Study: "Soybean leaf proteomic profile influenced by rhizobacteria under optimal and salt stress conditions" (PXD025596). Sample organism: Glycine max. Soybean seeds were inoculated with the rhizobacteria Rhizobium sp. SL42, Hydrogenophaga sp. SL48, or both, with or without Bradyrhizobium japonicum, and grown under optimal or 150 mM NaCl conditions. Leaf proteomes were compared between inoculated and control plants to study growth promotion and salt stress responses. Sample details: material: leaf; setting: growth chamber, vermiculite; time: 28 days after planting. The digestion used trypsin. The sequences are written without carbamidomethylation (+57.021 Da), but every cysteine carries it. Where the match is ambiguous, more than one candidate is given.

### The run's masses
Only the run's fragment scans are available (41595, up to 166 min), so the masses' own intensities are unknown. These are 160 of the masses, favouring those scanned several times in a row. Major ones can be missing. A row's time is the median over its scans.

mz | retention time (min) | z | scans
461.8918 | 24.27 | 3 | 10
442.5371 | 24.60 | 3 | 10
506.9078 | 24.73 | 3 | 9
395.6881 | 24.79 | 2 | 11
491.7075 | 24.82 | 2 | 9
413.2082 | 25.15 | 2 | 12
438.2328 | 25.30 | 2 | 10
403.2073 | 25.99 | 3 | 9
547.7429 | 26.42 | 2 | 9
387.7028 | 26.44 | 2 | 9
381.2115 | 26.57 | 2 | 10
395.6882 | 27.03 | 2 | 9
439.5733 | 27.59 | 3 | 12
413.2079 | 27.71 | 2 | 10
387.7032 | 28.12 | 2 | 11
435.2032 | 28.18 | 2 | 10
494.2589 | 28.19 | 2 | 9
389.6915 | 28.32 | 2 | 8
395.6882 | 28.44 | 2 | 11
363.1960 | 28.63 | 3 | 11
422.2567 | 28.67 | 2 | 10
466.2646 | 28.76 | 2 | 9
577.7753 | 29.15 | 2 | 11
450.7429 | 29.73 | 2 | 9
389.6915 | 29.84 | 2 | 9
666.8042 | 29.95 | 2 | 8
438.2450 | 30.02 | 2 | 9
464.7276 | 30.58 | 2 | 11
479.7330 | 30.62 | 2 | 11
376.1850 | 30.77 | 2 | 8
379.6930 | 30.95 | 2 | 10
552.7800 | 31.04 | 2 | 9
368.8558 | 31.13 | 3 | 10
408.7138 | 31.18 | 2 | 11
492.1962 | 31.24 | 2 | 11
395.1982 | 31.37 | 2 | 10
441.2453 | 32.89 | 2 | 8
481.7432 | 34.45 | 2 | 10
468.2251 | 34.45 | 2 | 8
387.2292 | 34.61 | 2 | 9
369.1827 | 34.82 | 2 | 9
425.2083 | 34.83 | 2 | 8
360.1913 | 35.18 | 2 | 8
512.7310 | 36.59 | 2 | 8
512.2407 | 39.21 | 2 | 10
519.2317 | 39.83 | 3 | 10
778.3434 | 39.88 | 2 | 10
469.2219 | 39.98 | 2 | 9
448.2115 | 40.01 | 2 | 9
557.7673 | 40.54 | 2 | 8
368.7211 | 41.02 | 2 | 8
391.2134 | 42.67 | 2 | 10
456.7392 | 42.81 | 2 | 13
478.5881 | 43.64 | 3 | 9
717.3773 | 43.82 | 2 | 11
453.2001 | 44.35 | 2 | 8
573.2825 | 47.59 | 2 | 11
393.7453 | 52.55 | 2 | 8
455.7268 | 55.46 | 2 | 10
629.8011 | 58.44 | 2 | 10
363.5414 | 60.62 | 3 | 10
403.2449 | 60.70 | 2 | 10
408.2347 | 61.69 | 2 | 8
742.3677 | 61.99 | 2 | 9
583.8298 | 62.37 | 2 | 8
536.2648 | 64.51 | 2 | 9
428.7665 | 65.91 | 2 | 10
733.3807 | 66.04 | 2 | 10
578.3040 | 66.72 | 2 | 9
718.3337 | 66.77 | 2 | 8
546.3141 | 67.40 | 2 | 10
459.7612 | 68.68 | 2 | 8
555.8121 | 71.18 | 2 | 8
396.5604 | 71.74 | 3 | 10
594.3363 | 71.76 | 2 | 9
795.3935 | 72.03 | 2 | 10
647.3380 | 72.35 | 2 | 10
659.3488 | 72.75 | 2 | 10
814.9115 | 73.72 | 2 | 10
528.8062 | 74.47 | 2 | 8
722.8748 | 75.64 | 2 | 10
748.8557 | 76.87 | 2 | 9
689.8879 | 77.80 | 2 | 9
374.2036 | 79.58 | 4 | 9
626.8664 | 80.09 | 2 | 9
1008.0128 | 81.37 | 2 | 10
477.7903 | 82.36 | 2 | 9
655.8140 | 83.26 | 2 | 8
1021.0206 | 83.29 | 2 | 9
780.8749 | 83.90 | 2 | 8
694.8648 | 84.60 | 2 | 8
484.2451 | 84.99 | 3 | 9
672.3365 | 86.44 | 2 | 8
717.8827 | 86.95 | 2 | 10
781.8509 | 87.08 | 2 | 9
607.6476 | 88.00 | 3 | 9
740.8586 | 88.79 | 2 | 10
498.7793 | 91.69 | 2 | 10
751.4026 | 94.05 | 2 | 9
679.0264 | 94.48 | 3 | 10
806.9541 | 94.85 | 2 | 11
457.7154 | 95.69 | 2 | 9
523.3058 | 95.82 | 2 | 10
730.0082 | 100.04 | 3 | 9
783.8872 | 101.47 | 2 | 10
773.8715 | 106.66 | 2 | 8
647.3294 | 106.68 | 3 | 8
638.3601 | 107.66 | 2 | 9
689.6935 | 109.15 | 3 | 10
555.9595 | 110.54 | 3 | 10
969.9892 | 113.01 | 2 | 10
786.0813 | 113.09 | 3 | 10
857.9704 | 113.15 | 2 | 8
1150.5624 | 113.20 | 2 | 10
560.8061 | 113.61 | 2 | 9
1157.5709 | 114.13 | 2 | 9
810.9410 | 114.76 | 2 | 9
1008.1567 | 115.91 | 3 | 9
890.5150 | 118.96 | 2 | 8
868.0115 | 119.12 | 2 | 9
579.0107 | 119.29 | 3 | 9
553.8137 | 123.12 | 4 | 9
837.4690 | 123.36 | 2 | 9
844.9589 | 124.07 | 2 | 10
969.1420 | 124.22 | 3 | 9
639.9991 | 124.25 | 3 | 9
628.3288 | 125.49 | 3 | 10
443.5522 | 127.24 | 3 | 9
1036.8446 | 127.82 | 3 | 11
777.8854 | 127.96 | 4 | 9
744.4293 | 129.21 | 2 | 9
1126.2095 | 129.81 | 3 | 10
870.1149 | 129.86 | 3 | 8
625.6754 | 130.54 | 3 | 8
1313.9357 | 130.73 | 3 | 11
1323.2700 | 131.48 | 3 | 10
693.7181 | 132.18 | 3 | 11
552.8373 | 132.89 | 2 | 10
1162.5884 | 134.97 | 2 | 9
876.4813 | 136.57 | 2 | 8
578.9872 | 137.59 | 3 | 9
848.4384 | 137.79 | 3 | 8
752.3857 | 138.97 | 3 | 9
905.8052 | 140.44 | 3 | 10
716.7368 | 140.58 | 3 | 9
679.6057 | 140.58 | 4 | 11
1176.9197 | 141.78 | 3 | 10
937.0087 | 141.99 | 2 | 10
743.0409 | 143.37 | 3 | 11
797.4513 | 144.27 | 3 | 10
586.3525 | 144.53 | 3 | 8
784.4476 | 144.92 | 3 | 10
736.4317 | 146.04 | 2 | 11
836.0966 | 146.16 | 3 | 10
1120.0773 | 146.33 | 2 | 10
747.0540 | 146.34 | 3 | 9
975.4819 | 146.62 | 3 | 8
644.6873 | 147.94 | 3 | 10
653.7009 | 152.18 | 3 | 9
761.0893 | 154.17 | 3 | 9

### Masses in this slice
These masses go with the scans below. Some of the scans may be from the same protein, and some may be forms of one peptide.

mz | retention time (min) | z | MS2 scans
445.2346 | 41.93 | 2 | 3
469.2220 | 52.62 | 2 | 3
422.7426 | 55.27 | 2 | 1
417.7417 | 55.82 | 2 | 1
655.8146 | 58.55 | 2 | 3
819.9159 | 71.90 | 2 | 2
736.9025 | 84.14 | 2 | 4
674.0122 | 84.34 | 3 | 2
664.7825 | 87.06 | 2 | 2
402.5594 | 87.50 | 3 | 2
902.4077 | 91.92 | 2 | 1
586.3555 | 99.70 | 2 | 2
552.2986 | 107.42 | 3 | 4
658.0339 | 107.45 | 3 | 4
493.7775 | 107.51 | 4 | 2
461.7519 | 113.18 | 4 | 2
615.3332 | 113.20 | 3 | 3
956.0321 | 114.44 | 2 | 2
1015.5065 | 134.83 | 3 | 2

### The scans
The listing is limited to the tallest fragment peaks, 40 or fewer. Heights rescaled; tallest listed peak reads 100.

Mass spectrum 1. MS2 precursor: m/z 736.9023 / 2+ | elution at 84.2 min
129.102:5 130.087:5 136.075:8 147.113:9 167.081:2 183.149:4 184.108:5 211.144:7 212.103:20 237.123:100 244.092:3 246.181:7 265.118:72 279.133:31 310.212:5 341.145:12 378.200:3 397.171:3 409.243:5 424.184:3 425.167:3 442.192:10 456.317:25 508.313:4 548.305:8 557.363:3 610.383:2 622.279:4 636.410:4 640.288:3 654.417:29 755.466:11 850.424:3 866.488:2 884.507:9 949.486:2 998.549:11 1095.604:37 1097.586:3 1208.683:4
Peak annotations: 237.123 is a2; 265.118 is b2; 1095.604 is y10; 654.417 is y6; 456.317 is y4; 212.103 is internal PN; 341.145 is internal PNE; 998.549 is y9; 755.466 is y7; 442.192 is internal PNET; 147.113 is y1; 884.507 is y8; 136.075 is immonium Y; 548.305 is y10 2+; 211.144 is internal LP; 246.181 is y2; 310.212 is internal PLV; 130.087 is y1-NH3; 184.108 is internal PN-CO; 409.243 is internal PTPL; 129.102 is y1-H2O; 183.149 is internal LP-CO; 508.313 is internal PTPLV; 1208.683 is y11; 636.410 is y6-H2O; 378.200 is b3; 640.288 is internal PNETPT; 244.092 is internal NE; 557.363 is y5
Call: TYLPNETPTPLVK
Confidence: high, 99%
From: Lipoxygenase (LOX9, I1KH67)

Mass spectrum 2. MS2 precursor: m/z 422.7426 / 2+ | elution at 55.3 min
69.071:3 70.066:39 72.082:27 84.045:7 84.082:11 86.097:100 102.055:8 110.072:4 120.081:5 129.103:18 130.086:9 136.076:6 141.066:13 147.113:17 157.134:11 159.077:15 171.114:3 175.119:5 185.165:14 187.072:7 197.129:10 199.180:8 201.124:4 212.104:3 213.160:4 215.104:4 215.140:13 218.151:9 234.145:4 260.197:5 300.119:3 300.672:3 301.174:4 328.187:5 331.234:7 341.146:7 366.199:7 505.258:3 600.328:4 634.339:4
Peak annotations: 86.097 is immonium L/I; 70.066 is immonium P; 129.103 is y1-H2O; 147.113 is y1; 159.077 is internal DA-CO; 84.082 is immonium K-NH3; 130.086 is y1-NH3; 366.199 is y7 2+; 187.072 is internal DA; 634.339 is y6; 201.124 is y4-NH3 2+; 234.145 is y2
Call: LPTDALSK
Confidence: medium, 80%
From: Lipoxygenase (LOX9, I1KH67), if the peptide is right

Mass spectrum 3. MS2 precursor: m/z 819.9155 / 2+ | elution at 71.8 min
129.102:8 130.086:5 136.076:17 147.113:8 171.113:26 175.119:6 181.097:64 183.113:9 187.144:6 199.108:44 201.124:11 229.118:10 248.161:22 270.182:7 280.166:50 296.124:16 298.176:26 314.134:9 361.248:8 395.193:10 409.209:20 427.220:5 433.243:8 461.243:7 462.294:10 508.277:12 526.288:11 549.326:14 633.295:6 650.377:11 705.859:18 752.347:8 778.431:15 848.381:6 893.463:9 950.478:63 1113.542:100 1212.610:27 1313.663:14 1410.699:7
Peak annotations: 1113.542 is y10; 181.097 is internal PT-H2O; 950.478 is y9; 199.108 is internal PT; 1212.610 is y11; 298.176 is a3; 171.113 is internal PT-CO; 248.161 is y2; 409.209 is b4-H2O; 705.859 is y13 2+; 136.076 is immonium Y; 296.124 is internal DPT-H2O; 778.431 is y7; 1313.663 is y12; 549.326 is y5; 508.277 is b5-H2O; 526.288 is b5; 201.124 is a2; 650.377 is y6; 462.294 is y4; 229.118 is b2; 893.463 is y8; 314.134 is internal DPT; 361.248 is y3; 129.102 is y1-H2O; 147.113 is y1; 461.243 is internal PTVY; 1410.699 is y13; 427.220 is b4; 130.086 is y1-NH3
Call: LDPTVYGDQTSTITK
Confidence: high, 99%
From: Lipoxygenase (LOX9, I1KH67)

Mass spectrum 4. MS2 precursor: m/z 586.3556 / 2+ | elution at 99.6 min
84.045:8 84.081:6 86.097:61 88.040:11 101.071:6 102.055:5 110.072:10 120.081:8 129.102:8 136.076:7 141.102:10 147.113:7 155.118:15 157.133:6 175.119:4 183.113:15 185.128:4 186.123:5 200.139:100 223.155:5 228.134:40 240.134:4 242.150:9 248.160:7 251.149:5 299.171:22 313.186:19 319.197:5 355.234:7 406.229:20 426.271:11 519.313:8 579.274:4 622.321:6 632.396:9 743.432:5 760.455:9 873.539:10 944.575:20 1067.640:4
Peak annotations: 200.139 is a2; 86.097 is immonium L/I; 228.134 is b2; 299.171 is b3; 944.575 is y9; 406.229 is y4; 313.186 is internal AIQ; 426.271 is internal IAIQ; 873.539 is y8; 242.150 is internal IQ; 760.455 is y7; 632.396 is y6; 519.313 is y5; 84.045 is immonium Q-NH3; 129.102 is y1-H2O; 355.234 is internal IQL; 248.160 is y2; 147.113 is y1; 101.071 is immonium Q; 84.081 is immonium K-NH3; 157.133 is internal IA-CO; 319.197 is y3; 743.432 is y7-NH3; 185.128 is internal IA
Call: NIAIQLISATK
Confidence: high, 99%
From: Lipoxygenase (LOX9, I1KH67)

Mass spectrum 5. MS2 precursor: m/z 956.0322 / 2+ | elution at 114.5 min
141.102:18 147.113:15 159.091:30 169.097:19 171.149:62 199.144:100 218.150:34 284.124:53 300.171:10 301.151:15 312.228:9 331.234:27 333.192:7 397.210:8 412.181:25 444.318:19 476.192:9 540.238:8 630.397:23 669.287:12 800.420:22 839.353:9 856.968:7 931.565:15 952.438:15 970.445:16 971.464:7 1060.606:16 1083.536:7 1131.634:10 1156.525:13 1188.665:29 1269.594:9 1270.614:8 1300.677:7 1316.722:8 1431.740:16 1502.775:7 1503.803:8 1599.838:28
Peak annotations: 199.144 is b2; 171.149 is a2; 284.124 is internal PAD; 218.150 is y2; 159.091 is immonium W; 1188.665 is y11; 1599.838 is y15; 331.234 is y3; 412.181 is internal PADQ; 630.397 is y5; 800.420 is y15 2+; 444.318 is y4; 169.097 is internal PA; 141.102 is internal PA-CO; 1431.740 is y13; 1060.606 is y9; 931.565 is y8; 147.113 is y1; 300.171 is internal IW; 1131.634 is y10; 312.228 is b3; 540.238 is internal PADQGA; 1316.722 is y12; 397.210 is internal LPAD; 1502.775 is y14; 856.968 is y16 2+
Call: VVLPADQGAESTIWLIAK
Confidence: high, 99%
From: Lipoxygenase (LOX9, I1KH67)

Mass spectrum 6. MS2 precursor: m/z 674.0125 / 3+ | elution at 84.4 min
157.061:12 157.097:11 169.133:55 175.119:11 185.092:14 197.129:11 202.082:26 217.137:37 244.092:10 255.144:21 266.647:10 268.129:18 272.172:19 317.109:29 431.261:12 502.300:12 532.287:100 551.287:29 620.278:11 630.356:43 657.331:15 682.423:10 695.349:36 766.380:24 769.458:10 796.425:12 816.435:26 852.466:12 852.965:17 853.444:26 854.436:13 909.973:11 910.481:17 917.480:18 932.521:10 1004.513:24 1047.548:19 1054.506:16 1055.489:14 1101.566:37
Peak annotations: 532.287 is y4; 169.133 is internal PV-CO; 695.349 is y5; 317.109 is b3; 202.082 is b2; 853.444 is b8; 766.380 is y6; 255.144 is y2-NH3; 272.172 is y2; 852.965 is y16 2+ iso1; 910.481 is y17 2+ iso1; 1054.506 is y10; 657.331 is b6; 852.466 is y16 2+; 175.119 is y1; 909.973 is y17 2+; 197.129 is internal PV; 266.647 is y4 2+
Call: SNDLARPVLGGSSAYPYPR
Confidence: high, 99%
From: Lipoxygenase (LOX9, I1KH67)

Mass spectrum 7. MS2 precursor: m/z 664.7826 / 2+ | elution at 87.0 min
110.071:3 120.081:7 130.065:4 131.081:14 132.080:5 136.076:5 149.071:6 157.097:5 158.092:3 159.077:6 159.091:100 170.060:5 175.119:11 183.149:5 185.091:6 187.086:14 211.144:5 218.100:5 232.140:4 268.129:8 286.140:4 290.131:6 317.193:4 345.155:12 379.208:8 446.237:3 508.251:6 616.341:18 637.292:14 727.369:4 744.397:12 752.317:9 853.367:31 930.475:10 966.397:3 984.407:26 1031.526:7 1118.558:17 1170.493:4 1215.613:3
Peak annotations: 159.091 is immonium W; 853.367 is y7; 984.407 is y8; 131.081 is a2; 637.292 is y5; 345.155 is b3; 175.119 is y1; 752.317 is y6; 379.208 is y3; 120.081 is immonium F; 159.077 is b2; 508.251 is y4; 232.140 is y2; 1170.493 is y9; 158.092 is y1-NH3; 966.397 is y8-H2O
Call: SAWMTDEEFGR
Confidence: high, 99%
From: Lipoxygenase (LOX9, I1KH67)
Probably co-isolated: IPSTWQGIEAAR (2+), giving 211.144 is b2; 317.193 is y3; 446.237 is y4; 616.341 is y6; 744.397 is y7; 930.475 is y8; 1031.526 is y9; 1118.558 is y10; 1215.613 is y11

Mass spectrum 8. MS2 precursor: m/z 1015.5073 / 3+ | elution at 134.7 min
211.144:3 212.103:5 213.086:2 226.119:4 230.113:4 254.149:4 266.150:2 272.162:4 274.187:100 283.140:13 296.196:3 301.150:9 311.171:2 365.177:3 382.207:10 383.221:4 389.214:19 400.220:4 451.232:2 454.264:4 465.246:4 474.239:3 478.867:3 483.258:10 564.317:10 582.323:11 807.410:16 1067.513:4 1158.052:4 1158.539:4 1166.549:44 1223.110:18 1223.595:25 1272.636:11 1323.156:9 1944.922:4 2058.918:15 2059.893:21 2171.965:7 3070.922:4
Peak annotations: 274.187 is y2; 1166.549 is y20 2+; 389.214 is y3; 1223.110 is y21 2+; 807.410 is y6; 283.140 is internal AQT-H2O; 582.323 is b6-H2O; 1272.636 is y22 2+; 382.207 is b4-H2O; 483.258 is b5-H2O; 1323.156 is y23 2+; 301.150 is internal AQT; 212.103 is internal QT-H2O; 254.149 is b3-H2O; 400.220 is b4; 1158.052 is y20-NH3 2+; 1067.513 is y18 2+; 272.162 is b3; 230.113 is internal QT; 474.239 is internal PTFQ; 211.144 is internal LP
Call: SIAQTVLPTFQSAFGLNAEFDRFDDVR
Confidence: fairly high, 90%
From: Lipoxygenase (LOX9, I1KH67)

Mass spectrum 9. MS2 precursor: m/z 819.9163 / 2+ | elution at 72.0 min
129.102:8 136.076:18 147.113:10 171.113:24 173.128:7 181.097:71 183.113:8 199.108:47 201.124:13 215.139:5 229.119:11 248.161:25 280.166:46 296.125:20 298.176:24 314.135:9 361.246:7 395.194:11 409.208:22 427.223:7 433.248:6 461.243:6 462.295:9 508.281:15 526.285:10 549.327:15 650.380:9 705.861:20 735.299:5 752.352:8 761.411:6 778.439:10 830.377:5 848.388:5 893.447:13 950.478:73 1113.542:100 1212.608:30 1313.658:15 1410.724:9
Same precursor as scan 3 and at about the same time. Shared peaks include that scan's y7, y8, y9, y10, y11, y12, y13 and y13 2+.
Peak annotations: 1113.542 is y10; 950.478 is y9; 181.097 is internal PT-H2O; 199.108 is internal PT; 1212.608 is y11; 248.161 is y2; 171.113 is internal PT-CO; 298.176 is a3; 409.208 is b4-H2O; 705.861 is y13 2+; 296.125 is internal DPT-H2O; 136.076 is immonium Y; 549.327 is y5; 508.281 is b5-H2O; 1313.658 is y12; 201.124 is a2; 893.447 is y8; 229.119 is b2; 778.439 is y7; 147.113 is y1; 526.285 is b5; 1410.724 is y13; 462.295 is y4; 650.380 is y6; 314.135 is internal DPT; 129.102 is y1-H2O; 361.246 is y3; 427.223 is b4; 761.411 is y7-NH3; 461.243 is internal PTVY; 215.139 is internal TI
Call: LDPTVYGDQTSTITK
Confidence: high, 99%
From: Lipoxygenase (LOX9, I1KH67)

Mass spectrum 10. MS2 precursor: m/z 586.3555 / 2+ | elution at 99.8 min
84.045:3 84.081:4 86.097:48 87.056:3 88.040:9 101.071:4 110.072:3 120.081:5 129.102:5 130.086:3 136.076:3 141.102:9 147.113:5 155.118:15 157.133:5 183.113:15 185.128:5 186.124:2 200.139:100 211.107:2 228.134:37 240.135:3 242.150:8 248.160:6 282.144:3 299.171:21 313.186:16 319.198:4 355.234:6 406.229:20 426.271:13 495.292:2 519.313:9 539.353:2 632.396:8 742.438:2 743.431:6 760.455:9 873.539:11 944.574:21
Same precursor as scan 4 and at about the same time. The peaks in common include that scan's y2, y3, y4, y5, y6, y7, y8 and y9.
Peak annotations: 200.139 is a2; 86.097 is immonium L/I; 228.134 is b2; 299.171 is b3; 944.574 is y9; 406.229 is y4; 313.186 is internal AIQ; 426.271 is internal IAIQ; 873.539 is y8; 760.455 is y7; 519.313 is y5; 242.150 is internal IQ; 632.396 is y6; 355.234 is internal IQL; 248.160 is y2; 743.431 is y7-NH3; 157.133 is internal IA-CO; 129.102 is y1-H2O; 147.113 is y1; 185.128 is internal IA; 319.198 is y3; 101.071 is immonium Q; 84.081 is immonium K-NH3; 282.144 is b3-NH3; 84.045 is immonium Q-NH3; 87.056 is a1; 130.086 is y1-NH3; 211.107 is b2-NH3; 742.438 is y7-H2O
Call: NIAIQLISATK
Confidence: high, 99%
From: Lipoxygenase (LOX9, I1KH67)

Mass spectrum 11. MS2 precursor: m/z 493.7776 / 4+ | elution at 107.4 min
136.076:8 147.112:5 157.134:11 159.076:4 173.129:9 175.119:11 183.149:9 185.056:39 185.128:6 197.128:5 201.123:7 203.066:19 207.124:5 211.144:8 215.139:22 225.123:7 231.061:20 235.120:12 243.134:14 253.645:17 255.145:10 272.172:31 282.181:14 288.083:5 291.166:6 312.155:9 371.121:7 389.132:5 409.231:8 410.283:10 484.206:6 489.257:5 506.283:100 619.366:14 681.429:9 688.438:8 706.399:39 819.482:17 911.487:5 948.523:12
Peak annotations: 506.283 is y4; 706.399 is y6; 272.172 is y2; 215.139 is internal TL; 231.061 is b2; 203.066 is a2; 819.482 is y7; 253.645 is y4 2+; 243.134 is internal IE; 619.366 is y5; 282.181 is internal PLA; 948.523 is y8; 235.120 is internal PH; 157.134 is internal LA-CO; 175.119 is y1; 255.145 is y2-NH3; 183.149 is internal PL-CO; 173.129 is internal LS-CO; 409.231 is y3; 211.144 is internal PL; 225.123 is internal IE-H2O; 371.121 is b4-H2O; 201.123 is internal LS; 484.206 is b5-H2O; 185.128 is internal LA; 389.132 is b4; 197.128 is internal TL-H2O; 911.487 is b9; 207.124 is internal PH-CO; 288.083 is b3; 489.257 is y4-NH3; 159.076 is internal GT
Call: DDGTLKPLAIELSLPHPR
Confidence: high, 99%
From: Lipoxygenase (LOX9, I1KH67)

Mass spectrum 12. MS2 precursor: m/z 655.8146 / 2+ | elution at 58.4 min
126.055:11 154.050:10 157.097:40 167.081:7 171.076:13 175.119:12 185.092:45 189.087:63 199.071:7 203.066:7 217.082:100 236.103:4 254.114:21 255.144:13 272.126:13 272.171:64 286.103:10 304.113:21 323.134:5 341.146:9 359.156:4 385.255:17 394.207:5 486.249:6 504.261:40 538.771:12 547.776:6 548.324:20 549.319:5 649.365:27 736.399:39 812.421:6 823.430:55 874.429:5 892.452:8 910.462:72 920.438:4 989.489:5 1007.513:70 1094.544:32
Peak annotations: 217.082 is b2; 910.462 is y8; 1007.513 is y9; 272.171 is y2; 189.087 is a2; 823.430 is y7; 185.092 is internal SP; 504.261 is y9 2+; 157.097 is internal SP-CO; 736.399 is y6; 1094.544 is y10; 649.365 is y5; 304.113 is b3; 254.114 is internal SPS-H2O; 548.324 is y4; 385.255 is y3; 272.126 is internal SPS; 255.144 is y2-NH3; 175.119 is y1; 538.771 is y10-H2O 2+; 286.103 is b3-H2O; 892.452 is y8-H2O; 199.071 is b2-H2O; 167.081 is internal SP-H2O; 547.776 is y10 2+; 359.156 is internal SPSS
Call: SESPSSSTYIPR
Confidence: high, 99%
From: Lipoxygenase (LOX9, I1KH67)

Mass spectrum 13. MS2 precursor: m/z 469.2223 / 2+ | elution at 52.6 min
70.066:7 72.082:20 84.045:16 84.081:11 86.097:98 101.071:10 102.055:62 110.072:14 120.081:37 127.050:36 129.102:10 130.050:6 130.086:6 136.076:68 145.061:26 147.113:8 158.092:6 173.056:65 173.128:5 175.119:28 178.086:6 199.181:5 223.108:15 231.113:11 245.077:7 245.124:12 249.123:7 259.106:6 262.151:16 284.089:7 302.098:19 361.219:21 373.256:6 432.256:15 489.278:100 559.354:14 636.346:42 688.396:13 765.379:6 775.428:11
Peak annotations: 489.278 is y5; 173.056 is b2; 102.055 is immonium E; 636.346 is y6; 120.081 is immonium F; 175.119 is y1; 145.061 is a2; 361.219 is y3; 72.082 is immonium V; 302.098 is b3; 262.151 is y2; 84.045 is immonium E-H2O; 432.256 is y4; 245.124 is y2-NH3; 245.077 is internal DE; 284.089 is b3-H2O; 158.092 is y1-NH3
Call: GDEFGAVSR
Confidence: high, 99%
From: Lipoxygenase (LOX9, I1KH67)
Probably co-isolated: YSESVVVR (2+), giving 373.256 is y3; 559.354 is y5; 688.396 is y6; 775.428 is y7

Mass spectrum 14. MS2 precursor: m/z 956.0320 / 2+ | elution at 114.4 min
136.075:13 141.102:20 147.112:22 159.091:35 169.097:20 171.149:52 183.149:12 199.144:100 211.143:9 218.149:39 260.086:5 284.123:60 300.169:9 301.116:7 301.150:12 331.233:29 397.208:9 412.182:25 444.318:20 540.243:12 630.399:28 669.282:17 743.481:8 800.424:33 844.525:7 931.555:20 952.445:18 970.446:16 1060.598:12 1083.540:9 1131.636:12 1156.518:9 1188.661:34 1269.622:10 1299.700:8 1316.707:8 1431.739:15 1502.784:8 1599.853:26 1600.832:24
The same precursor as scan 5 and at about the same time. Shared peaks include scan 5's y8, y9, y10, y11, y12, y13, y14 and y15 2+.
Peak annotations: 199.144 is b2; 284.123 is internal PAD; 171.149 is a2; 218.149 is y2; 159.091 is immonium W; 1188.661 is y11; 800.424 is y15 2+; 331.233 is y3; 630.399 is y5; 412.182 is internal PADQ; 147.112 is y1; 444.318 is y4; 169.097 is internal PA; 141.102 is internal PA-CO; 931.555 is y8; 1431.739 is y13; 1060.598 is y9; 183.149 is internal LP-CO; 1131.636 is y10; 540.243 is internal PADQGA; 300.169 is internal IW; 211.143 is internal LP; 397.208 is internal LPAD; 1502.784 is y14; 1299.700 is y12-NH3; 743.481 is y6; 1316.707 is y12; 301.116 is internal DQG; 844.525 is y7
Call: VVLPADQGAESTIWLIAK
Confidence: high, 99%
From: Lipoxygenase (LOX9, I1KH67)

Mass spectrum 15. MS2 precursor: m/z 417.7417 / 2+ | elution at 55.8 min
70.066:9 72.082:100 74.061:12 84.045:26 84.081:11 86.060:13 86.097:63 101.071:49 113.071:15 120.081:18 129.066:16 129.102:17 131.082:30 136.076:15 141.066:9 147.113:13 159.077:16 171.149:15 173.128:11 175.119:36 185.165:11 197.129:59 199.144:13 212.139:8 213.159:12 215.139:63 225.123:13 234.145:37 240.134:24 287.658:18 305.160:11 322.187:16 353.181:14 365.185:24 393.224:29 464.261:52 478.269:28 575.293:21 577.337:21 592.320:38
Peak annotations: 72.082 is immonium V; 86.097 is immonium L/I; 234.145 is y2; 131.082 is a2; 478.269 is y4; 365.185 is y3; 240.134 is b3-H2O; 577.337 is y5; 129.102 is y1-H2O; 159.077 is b2; 147.113 is y1; 74.061 is immonium T; 84.081 is immonium K-NH3; 141.066 is b2-H2O
Call: GTVVLMSK
Confidence: high, 99%
From: Lipoxygenase (LOX9, I1KH67)

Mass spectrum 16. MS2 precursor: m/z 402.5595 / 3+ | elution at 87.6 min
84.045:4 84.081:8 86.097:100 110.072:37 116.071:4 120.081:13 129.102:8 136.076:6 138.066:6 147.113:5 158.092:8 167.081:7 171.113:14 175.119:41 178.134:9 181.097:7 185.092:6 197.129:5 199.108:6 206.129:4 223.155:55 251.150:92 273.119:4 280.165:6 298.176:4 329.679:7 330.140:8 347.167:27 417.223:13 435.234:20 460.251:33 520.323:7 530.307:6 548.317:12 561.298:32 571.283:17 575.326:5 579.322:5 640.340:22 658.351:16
Peak annotations: 86.097 is immonium L/I; 251.150 is b2; 223.155 is a2; 175.119 is y1; 110.072 is immonium H; 460.251 is y4; 561.298 is y5; 347.167 is y3; 640.340 is y6-H2O; 435.234 is b4; 658.351 is y6; 171.113 is internal LG; 417.223 is b4-H2O; 548.317 is b5; 158.092 is y1-NH3; 330.140 is y3-NH3; 181.097 is internal PT-H2O; 329.679 is y6 2+; 520.323 is a5; 167.081 is internal PS-H2O; 530.307 is b5-H2O; 185.092 is internal PS; 199.108 is internal PT; 280.165 is internal LPS-H2O; 273.119 is y2-NH3; 298.176 is internal LPS
Call: HLPSLPTLGDR
Confidence: high, 99%
From: Lipoxygenase (LOX9, I1KH67)

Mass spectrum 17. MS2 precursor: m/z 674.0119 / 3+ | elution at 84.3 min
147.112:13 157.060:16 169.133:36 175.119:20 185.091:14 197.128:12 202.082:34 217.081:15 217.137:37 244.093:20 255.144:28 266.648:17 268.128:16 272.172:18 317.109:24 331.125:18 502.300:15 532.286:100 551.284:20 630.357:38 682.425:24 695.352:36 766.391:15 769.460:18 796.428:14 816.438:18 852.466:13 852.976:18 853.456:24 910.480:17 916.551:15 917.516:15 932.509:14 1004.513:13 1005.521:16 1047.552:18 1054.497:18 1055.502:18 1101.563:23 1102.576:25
Same precursor as scan 6 and at about the same time. Recurring here: that scan's y1, y2, y4, y4 2+, y5, y6, y10 and y16 2+.
Peak annotations: 532.286 is y4; 695.352 is y5; 202.082 is b2; 255.144 is y2-NH3; 853.456 is b8; 317.109 is b3; 175.119 is y1; 272.172 is y2; 1055.502 is y10 iso1; 1054.497 is y10; 266.648 is y4 2+; 766.391 is y6; 852.466 is y16 2+
Call: SNDLARPVLGGSSAYPYPR
Confidence: high, 99%
From: Lipoxygenase (LOX9, I1KH67)

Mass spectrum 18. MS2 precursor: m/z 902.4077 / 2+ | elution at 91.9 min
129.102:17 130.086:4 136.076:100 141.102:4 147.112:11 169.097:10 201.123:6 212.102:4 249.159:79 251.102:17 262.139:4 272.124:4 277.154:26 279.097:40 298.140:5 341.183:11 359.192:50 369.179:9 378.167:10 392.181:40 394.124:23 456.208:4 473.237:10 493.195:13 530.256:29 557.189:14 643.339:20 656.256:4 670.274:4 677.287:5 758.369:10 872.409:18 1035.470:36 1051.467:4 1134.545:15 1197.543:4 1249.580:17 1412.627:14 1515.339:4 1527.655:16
Peak annotations: 136.076 is immonium Y; 249.159 is a2; 359.192 is y3; 392.181 is b3; 279.097 is internal YD; 1035.470 is y9; 530.256 is y5; 277.154 is b2; 394.124 is internal DYD; 643.339 is y6; 872.409 is y8; 251.102 is internal YD-CO; 129.102 is y1-H2O; 1249.580 is y11; 1527.655 is y13; 1134.545 is y10; 557.189 is internal YDYD; 1412.627 is y12; 493.195 is internal DYDV; 147.112 is y1; 341.183 is y3-H2O; 473.237 is y4; 758.369 is y7; 378.167 is internal YDV; 670.274 is b5; 456.208 is y4-NH3; 262.139 is y2; 212.102 is internal NP; 130.086 is y1-NH3
Call: IYDYDVYNDLGNPDK
Confidence: high, 99%
From: Lipoxygenase (LOX9, I1KH67)

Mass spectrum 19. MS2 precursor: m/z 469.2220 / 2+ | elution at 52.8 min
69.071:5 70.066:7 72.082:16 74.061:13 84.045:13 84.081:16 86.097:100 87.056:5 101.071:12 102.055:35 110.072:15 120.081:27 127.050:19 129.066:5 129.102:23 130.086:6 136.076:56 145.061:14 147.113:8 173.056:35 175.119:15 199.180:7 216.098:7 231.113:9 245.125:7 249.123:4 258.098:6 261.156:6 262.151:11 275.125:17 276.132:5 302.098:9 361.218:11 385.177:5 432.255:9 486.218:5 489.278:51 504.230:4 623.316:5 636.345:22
The same precursor as scan 13 and at about the same time. Recurring here: that scan's b2, b3, y1, y2, y3, y4, y5 and y6.
Peak annotations: 489.278 is y5; 173.056 is b2; 102.055 is immonium E; 120.081 is immonium F; 636.345 is y6; 72.082 is immonium V; 175.119 is y1; 145.061 is a2; 84.045 is immonium E-H2O; 262.151 is y2; 361.218 is y3; 432.255 is y4; 302.098 is b3; 245.125 is y2-NH3; 276.132 is internal FGA
Call: GDEFGAVSR
Confidence: high, 99%
From: Lipoxygenase (LOX9, I1KH67)

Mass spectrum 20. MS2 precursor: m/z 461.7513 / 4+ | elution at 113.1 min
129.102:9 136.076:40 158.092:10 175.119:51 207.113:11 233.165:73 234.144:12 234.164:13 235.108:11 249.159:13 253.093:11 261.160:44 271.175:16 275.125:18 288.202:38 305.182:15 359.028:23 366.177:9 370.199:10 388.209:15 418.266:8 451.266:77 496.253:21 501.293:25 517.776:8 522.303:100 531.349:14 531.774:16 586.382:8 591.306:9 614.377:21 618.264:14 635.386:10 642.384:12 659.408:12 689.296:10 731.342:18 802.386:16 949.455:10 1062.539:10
Peak annotations: 522.303 is y4; 451.266 is y3; 233.165 is a2; 175.119 is y1; 261.160 is b2; 136.076 is immonium Y; 288.202 is y2; 496.253 is b8 2+; 275.125 is internal HH; 531.774 is b9 2+; 271.175 is y2-NH3; 207.113 is internal AY-CO; 235.108 is internal AY; 253.093 is internal DH; 1062.539 is b9; 635.386 is y5; 158.092 is y1-NH3; 366.177 is internal LDH
Call: LFILDHHDAFIAYLR
Confidence: high, 99%
From: Lipoxygenase (LOX9, I1KH67)

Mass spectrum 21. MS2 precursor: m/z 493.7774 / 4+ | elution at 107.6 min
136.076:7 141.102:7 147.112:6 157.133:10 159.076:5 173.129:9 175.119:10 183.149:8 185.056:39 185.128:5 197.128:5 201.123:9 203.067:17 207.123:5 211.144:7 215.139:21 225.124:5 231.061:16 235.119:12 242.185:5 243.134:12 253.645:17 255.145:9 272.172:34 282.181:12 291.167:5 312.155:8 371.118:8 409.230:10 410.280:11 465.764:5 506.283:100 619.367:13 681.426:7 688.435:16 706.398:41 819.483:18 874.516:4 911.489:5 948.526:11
Same precursor as scan 11 and at about the same time. The peaks in common include scan 11's y2, y3, y4, y4 2+, y5, y6, y7 and y8.
Peak annotations: 506.283 is y4; 706.398 is y6; 272.172 is y2; 215.139 is internal TL; 819.483 is y7; 203.067 is a2; 253.645 is y4 2+; 231.061 is b2; 619.367 is y5; 282.181 is internal PLA; 235.119 is internal PH; 243.134 is internal IE; 948.526 is y8; 409.230 is y3; 175.119 is y1; 157.133 is internal LA-CO; 255.145 is y2-NH3; 201.123 is internal LS; 173.129 is internal LS-CO; 183.149 is internal PL-CO; 371.118 is b4-H2O; 211.144 is internal PL; 225.124 is internal IE-H2O; 197.128 is internal TL-H2O; 159.076 is internal GT; 242.185 is internal LK; 465.764 is y8-H2O 2+; 207.123 is internal PH-CO; 911.489 is b9; 185.128 is internal LA
Call: DDGTLKPLAIELSLPHPR
Confidence: high, 99%
From: Lipoxygenase (LOX9, I1KH67)

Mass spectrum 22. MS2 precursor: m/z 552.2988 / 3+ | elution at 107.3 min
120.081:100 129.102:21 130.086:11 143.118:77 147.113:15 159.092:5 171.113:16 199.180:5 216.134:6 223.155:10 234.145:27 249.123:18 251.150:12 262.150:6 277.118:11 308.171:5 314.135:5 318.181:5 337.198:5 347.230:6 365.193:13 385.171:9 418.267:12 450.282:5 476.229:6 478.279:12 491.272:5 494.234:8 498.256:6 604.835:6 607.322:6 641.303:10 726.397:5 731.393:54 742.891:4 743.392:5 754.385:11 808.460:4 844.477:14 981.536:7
Peak annotations: 120.081 is immonium F; 143.118 is a2; 731.393 is y7; 234.145 is y2; 129.102 is y1-H2O; 249.123 is internal FE-CO; 171.113 is b2; 147.113 is y1; 844.477 is y8; 365.193 is internal GGIH; 251.150 is internal IH; 418.267 is y4; 277.118 is internal FE; 130.086 is y1-NH3; 223.155 is internal IH-CO; 385.171 is internal PTDA; 981.536 is y9; 604.835 is y12 2+; 498.256 is internal PTDAL; 216.134 is y2-H2O; 347.230 is y3; 743.392 is y14 2+ iso1; 318.181 is b3; 314.135 is internal PTD; 308.171 is internal GIH; 491.272 is y9 2+; 742.891 is y14 2+
Call: GLFEGGIHLPTDALSK
Confidence: high, 99%
From: Lipoxygenase (LOX9, I1KH67)

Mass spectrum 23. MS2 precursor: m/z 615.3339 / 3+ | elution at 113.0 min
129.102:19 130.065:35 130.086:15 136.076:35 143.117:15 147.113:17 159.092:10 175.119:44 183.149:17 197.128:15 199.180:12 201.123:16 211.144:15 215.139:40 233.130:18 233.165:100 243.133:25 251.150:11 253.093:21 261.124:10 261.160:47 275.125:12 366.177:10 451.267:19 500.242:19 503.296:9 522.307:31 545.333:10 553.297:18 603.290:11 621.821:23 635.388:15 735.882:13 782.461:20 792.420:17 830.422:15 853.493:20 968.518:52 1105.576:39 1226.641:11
Same neutral mass as scan 20, at another charge and at about the same time. Recurring here: that scan's b2, y1, y3, y4 and y5.
Peak annotations: 233.165 is a2; 968.518 is y8; 261.160 is b2; 175.119 is y1; 1105.576 is y9; 136.076 is immonium Y; 522.307 is y4; 621.821 is y10 2+; 253.093 is internal DH; 782.461 is y6; 853.493 is y7; 451.267 is y3; 553.297 is y9 2+; 792.420 is y13 2+; 635.388 is y5; 735.882 is y12 2+; 275.125 is internal HH; 366.177 is internal LDH
Call: LFILDHHDAFIAYLR
Confidence: high, 99%
From: Lipoxygenase (LOX9, I1KH67)

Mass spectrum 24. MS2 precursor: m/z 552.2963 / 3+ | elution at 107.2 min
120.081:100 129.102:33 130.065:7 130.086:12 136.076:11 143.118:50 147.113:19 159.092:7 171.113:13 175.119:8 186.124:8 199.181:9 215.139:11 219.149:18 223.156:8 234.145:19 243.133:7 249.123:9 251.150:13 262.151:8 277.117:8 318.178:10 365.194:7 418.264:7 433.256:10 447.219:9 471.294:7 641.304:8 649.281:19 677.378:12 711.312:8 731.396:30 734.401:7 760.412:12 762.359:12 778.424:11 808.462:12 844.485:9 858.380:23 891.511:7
The same precursor as scan 22 and at about the same time. The peaks in common include scan 22's b2, b3, y1, y2, y4, y7 and y8.
Peak annotations: 120.081 is immonium F; 143.118 is a2; 129.102 is y1-H2O; 731.396 is y7; 234.145 is y2; 147.113 is y1; 251.150 is internal IH; 171.113 is b2; 130.086 is y1-NH3; 318.178 is b3; 249.123 is internal FE-CO; 447.219 is b4; 844.485 is y8; 223.156 is internal IH-CO; 277.117 is internal FE; 418.264 is y4; 365.194 is internal GGIH
Call: GLFEGGIHLPTDALSK
Confidence: high, 99%
From: Lipoxygenase (LOX9, I1KH67)

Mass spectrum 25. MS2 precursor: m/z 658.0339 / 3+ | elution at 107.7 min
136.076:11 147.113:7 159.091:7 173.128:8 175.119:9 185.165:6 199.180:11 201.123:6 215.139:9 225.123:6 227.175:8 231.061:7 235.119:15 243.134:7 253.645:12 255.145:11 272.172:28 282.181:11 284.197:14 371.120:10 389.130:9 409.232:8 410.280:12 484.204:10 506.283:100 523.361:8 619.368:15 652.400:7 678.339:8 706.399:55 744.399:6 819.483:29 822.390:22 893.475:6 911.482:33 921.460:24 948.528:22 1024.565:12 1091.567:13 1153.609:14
Same neutral mass as scan 21, at another charge and at about the same time. The peaks in common include scan 21's y2, y3, y4, y4 2+, y5, y6, y7 and y8.
Peak annotations: 506.283 is y4; 706.399 is y6; 911.482 is b9; 819.483 is y7; 272.172 is y2; 948.528 is y8; 235.119 is internal PH; 619.368 is y5; 1153.609 is b11; 1024.565 is b10; 253.645 is y4 2+; 282.181 is internal PLA; 255.145 is y2-NH3; 371.120 is b4-H2O; 484.204 is b5-H2O; 175.119 is y1; 389.130 is b4; 215.139 is internal TL; 173.128 is internal LS-CO; 409.232 is y3; 231.061 is b2; 243.134 is internal IE; 201.123 is internal LS; 225.123 is internal IE-H2O; 893.475 is b9-H2O
Call: DDGTLKPLAIELSLPHPR
Confidence: high, 99%
From: Lipoxygenase (LOX9, I1KH67)

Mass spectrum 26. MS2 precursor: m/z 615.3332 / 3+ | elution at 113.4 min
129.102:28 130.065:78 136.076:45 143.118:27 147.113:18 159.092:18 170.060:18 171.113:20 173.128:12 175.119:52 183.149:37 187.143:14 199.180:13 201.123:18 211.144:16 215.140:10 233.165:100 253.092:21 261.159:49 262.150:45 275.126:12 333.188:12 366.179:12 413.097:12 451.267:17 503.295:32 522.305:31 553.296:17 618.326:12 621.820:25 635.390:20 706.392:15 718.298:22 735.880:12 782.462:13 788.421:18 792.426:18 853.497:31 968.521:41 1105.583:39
Same neutral mass as scan 20, at another charge and at about the same time. Shared peaks include that scan's b2, y1, y3, y4 and y5.
Peak annotations: 233.165 is a2; 175.119 is y1; 261.159 is b2; 136.076 is immonium Y; 968.521 is y8; 1105.583 is y9; 522.305 is y4; 853.497 is y7; 621.820 is y10 2+; 253.092 is internal DH; 635.390 is y5; 792.426 is y13 2+; 553.296 is y9 2+; 451.267 is y3; 782.462 is y6; 366.179 is internal LDH; 735.880 is y12 2+; 275.126 is internal HH
Call: LFILDHHDAFIAYLR
Confidence: high, 99%
From: Lipoxygenase (LOX9, I1KH67)

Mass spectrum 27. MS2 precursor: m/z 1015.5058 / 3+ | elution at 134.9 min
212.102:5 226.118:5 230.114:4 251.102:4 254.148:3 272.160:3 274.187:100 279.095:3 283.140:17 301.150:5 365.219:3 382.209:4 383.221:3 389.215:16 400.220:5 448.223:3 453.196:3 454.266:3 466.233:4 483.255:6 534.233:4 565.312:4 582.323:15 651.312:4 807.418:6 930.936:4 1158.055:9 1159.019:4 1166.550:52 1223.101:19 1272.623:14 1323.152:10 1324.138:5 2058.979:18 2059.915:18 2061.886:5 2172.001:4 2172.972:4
Same precursor as scan 8 and at about the same time. Shared peaks include that scan's b4, y2, y3, y6, y20 2+, y21 2+, y22 2+ and y23 2+.
Peak annotations: 274.187 is y2; 1166.550 is y20 2+; 1223.101 is y21 2+; 283.140 is internal AQT-H2O; 389.215 is y3; 582.323 is b6-H2O; 1272.623 is y22 2+; 1323.152 is y23 2+; 1158.055 is y20-NH3 2+; 483.255 is b5-H2O; 807.418 is y6; 212.102 is internal QT-H2O; 301.150 is internal AQT; 400.220 is b4; 651.312 is y5; 382.209 is b4-H2O; 534.233 is internal DRFD; 230.114 is internal QT; 254.148 is b3-H2O; 272.160 is b3
Call: SIAQTVLPTFQSAFGLNAEFDRFDDVR
Confidence: fairly high, 90%
From: Lipoxygenase (LOX9, I1KH67)

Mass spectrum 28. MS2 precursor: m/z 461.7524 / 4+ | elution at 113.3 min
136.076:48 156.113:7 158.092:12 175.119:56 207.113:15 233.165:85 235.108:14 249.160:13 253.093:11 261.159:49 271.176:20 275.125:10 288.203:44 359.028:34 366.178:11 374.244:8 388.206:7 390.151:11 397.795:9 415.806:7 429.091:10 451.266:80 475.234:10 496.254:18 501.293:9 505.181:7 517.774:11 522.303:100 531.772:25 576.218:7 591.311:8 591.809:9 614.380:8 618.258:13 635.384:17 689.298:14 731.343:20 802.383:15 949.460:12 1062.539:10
Same neutral mass as scan 23, at another charge and at about the same time. Recurring here: that scan's b2, y1, y3, y4 and y5.
Peak annotations: 522.303 is y4; 233.165 is a2; 451.266 is y3; 175.119 is y1; 261.159 is b2; 136.076 is immonium Y; 288.203 is y2; 531.772 is b9 2+; 271.176 is y2-NH3; 496.254 is b8 2+; 635.384 is y5; 207.113 is internal AY-CO; 235.108 is internal AY; 158.092 is y1-NH3; 253.093 is internal DH; 366.178 is internal LDH; 390.151 is internal DHH; 1062.539 is b9; 275.125 is internal HH; 374.244 is b3; 505.181 is internal DHHD
Call: LFILDHHDAFIAYLR
Confidence: high, 99%
From: Lipoxygenase (LOX9, I1KH67)

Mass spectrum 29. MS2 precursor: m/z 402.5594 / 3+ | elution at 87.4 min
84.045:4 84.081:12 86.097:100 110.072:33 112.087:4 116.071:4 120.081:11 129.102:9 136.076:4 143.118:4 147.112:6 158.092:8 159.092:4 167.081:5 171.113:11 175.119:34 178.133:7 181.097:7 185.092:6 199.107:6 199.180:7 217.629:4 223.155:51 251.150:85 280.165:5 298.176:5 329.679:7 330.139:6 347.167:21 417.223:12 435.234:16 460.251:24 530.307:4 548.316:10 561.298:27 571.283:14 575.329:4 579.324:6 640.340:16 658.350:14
The same precursor as scan 16 and at about the same time. Shared peaks include that scan's b4, b5, y1, y3, y4, y5, y6 and y6 2+.
Peak annotations: 86.097 is immonium L/I; 251.150 is b2; 223.155 is a2; 175.119 is y1; 110.072 is immonium H; 561.298 is y5; 460.251 is y4; 347.167 is y3; 640.340 is y6-H2O; 435.234 is b4; 658.350 is y6; 417.223 is b4-H2O; 171.113 is internal LG; 548.316 is b5; 158.092 is y1-NH3; 329.679 is y6 2+; 181.097 is internal PT-H2O; 199.107 is internal PT; 330.139 is y3-NH3; 185.092 is internal PS; 167.081 is internal PS-H2O; 298.176 is internal LPS; 280.165 is internal LPS-H2O; 530.307 is b5-H2O; 143.118 is internal LG-CO; 112.087 is immonium R-NH3
Call: HLPSLPTLGDR
Confidence: high, 99%
From: Lipoxygenase (LOX9, I1KH67)

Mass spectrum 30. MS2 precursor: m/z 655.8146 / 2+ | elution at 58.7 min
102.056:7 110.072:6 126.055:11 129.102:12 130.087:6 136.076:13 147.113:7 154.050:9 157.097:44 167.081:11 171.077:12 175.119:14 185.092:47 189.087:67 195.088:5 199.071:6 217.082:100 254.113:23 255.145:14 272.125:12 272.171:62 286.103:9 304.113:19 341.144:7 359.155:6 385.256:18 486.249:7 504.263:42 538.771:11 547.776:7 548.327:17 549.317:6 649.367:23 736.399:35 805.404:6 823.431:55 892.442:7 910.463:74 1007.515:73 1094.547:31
The same precursor as scan 12 and at about the same time. Recurring here: scan 12's y5, y6, y7, y8, y9, y9 2+, y10 and y10 2+.
Peak annotations: 217.082 is b2; 910.463 is y8; 1007.515 is y9; 189.087 is a2; 272.171 is y2; 823.431 is y7; 185.092 is internal SP; 157.097 is internal SP-CO; 504.263 is y9 2+; 736.399 is y6; 1094.547 is y10; 254.113 is internal SPS-H2O; 649.367 is y5; 304.113 is b3; 385.256 is y3; 255.145 is y2-NH3; 175.119 is y1; 136.076 is immonium Y; 272.125 is internal SPS; 538.771 is y10-H2O 2+; 167.081 is internal SP-H2O; 286.103 is b3-H2O; 102.056 is immonium E; 547.776 is y10 2+; 359.155 is internal SPSS; 199.071 is b2-H2O
Call: SESPSSSTYIPR
Confidence: high, 99%
From: Lipoxygenase (LOX9, I1KH67)

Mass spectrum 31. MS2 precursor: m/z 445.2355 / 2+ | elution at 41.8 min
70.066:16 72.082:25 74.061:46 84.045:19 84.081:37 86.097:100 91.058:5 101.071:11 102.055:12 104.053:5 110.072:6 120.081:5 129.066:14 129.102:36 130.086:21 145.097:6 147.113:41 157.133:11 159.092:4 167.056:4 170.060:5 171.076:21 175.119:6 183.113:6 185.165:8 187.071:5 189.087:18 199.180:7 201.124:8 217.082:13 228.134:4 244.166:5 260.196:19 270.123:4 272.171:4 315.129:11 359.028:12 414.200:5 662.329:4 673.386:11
Peak annotations: 86.097 is immonium L/I; 74.061 is a1; 147.113 is y1; 84.081 is immonium K-NH3; 129.102 is y1-H2O; 72.082 is immonium V; 130.086 is y1-NH3; 84.045 is immonium E-H2O; 260.196 is y2; 189.087 is a2; 217.082 is b2; 102.055 is immonium E; 315.129 is internal GEQ; 101.071 is immonium Q; 673.386 is y6; 414.200 is internal GEQV; 187.071 is internal GE; 244.166 is y4 2+; 228.134 is internal QV
Call: TDGEQVLK
Confidence: high, 99%
From: Lipoxygenase (LOX9, I1KH67)

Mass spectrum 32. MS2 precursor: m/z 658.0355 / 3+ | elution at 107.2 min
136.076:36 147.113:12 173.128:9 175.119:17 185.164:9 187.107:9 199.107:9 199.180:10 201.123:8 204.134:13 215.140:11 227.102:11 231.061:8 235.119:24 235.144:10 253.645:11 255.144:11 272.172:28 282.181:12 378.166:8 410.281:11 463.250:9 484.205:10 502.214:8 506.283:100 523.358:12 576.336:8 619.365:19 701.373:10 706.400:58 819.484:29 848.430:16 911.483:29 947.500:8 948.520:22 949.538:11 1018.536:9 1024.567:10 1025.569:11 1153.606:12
The same neutral mass as scan 11, in a different charge state and at about the same time. The peaks in common include that scan's y1, y2, y4, y4 2+, y5, y6, y7 and y8.
Peak annotations: 506.283 is y4; 706.400 is y6; 819.484 is y7; 911.483 is b9; 272.172 is y2; 235.119 is internal PH; 948.520 is y8; 619.365 is y5; 175.119 is y1; 1153.606 is b11; 282.181 is internal PLA; 253.645 is y4 2+; 215.140 is internal TL; 255.144 is y2-NH3; 1025.569 is b10 iso1; 484.205 is b5-H2O; 1024.567 is b10; 173.128 is internal LS-CO; 231.061 is b2; 201.123 is internal LS; 502.214 is b5
Call: DDGTLKPLAIELSLPHPR
Confidence: high, 99%
From: Lipoxygenase (LOX9, I1KH67)

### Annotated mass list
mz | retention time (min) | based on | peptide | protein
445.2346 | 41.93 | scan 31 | TDGEQVLK | LOX9
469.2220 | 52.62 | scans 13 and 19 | GDEFGAVSR | LOX9
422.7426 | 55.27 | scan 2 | LPTDALSK (uncertain) | LOX9, if the peptide is right
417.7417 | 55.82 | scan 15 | GTVVLMSK | LOX9
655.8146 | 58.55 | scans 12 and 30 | SESPSSSTYIPR | LOX9
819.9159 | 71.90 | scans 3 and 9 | LDPTVYGDQTSTITK | LOX9
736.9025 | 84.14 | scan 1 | TYLPNETPTPLVK | LOX9
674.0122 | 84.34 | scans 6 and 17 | SNDLARPVLGGSSAYPYPR | LOX9
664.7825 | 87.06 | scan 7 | SAWMTDEEFGR | LOX9
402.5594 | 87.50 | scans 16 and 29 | HLPSLPTLGDR | LOX9
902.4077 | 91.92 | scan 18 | IYDYDVYNDLGNPDK | LOX9
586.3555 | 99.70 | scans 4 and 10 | NIAIQLISATK | LOX9
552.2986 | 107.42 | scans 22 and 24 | GLFEGGIHLPTDALSK | LOX9
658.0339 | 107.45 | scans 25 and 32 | DDGTLKPLAIELSLPHPR | LOX9
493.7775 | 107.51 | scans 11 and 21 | DDGTLKPLAIELSLPHPR | LOX9
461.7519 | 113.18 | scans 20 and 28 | LFILDHHDAFIAYLR | LOX9
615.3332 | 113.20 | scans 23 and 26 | LFILDHHDAFIAYLR | LOX9
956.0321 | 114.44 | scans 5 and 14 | VVLPADQGAESTIWLIAK | LOX9
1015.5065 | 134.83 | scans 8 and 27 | SIAQTVLPTFQSAFGLNAEFDRFDDVR | LOX9

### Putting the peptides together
- Scans 1, 3, 4, 5, 6, 7, 8, 9, 10, 11, 12, 13, 14, 15, 16, 17, 18, 19, 20, 21, 22, 23, 24, 25, 26, 27, 28, 29, 30, 31 and 32: 16 peptides of Lipoxygenase (LOX9, I1KH67). These scans cover residues 15-22, 67-77, 95-105, 176-188, 211-244, 259-270, 289-331, 344-351, 363-373, 396-410, 431-445 and 466-510 of its 865 residues. Scan 2 may belong here too.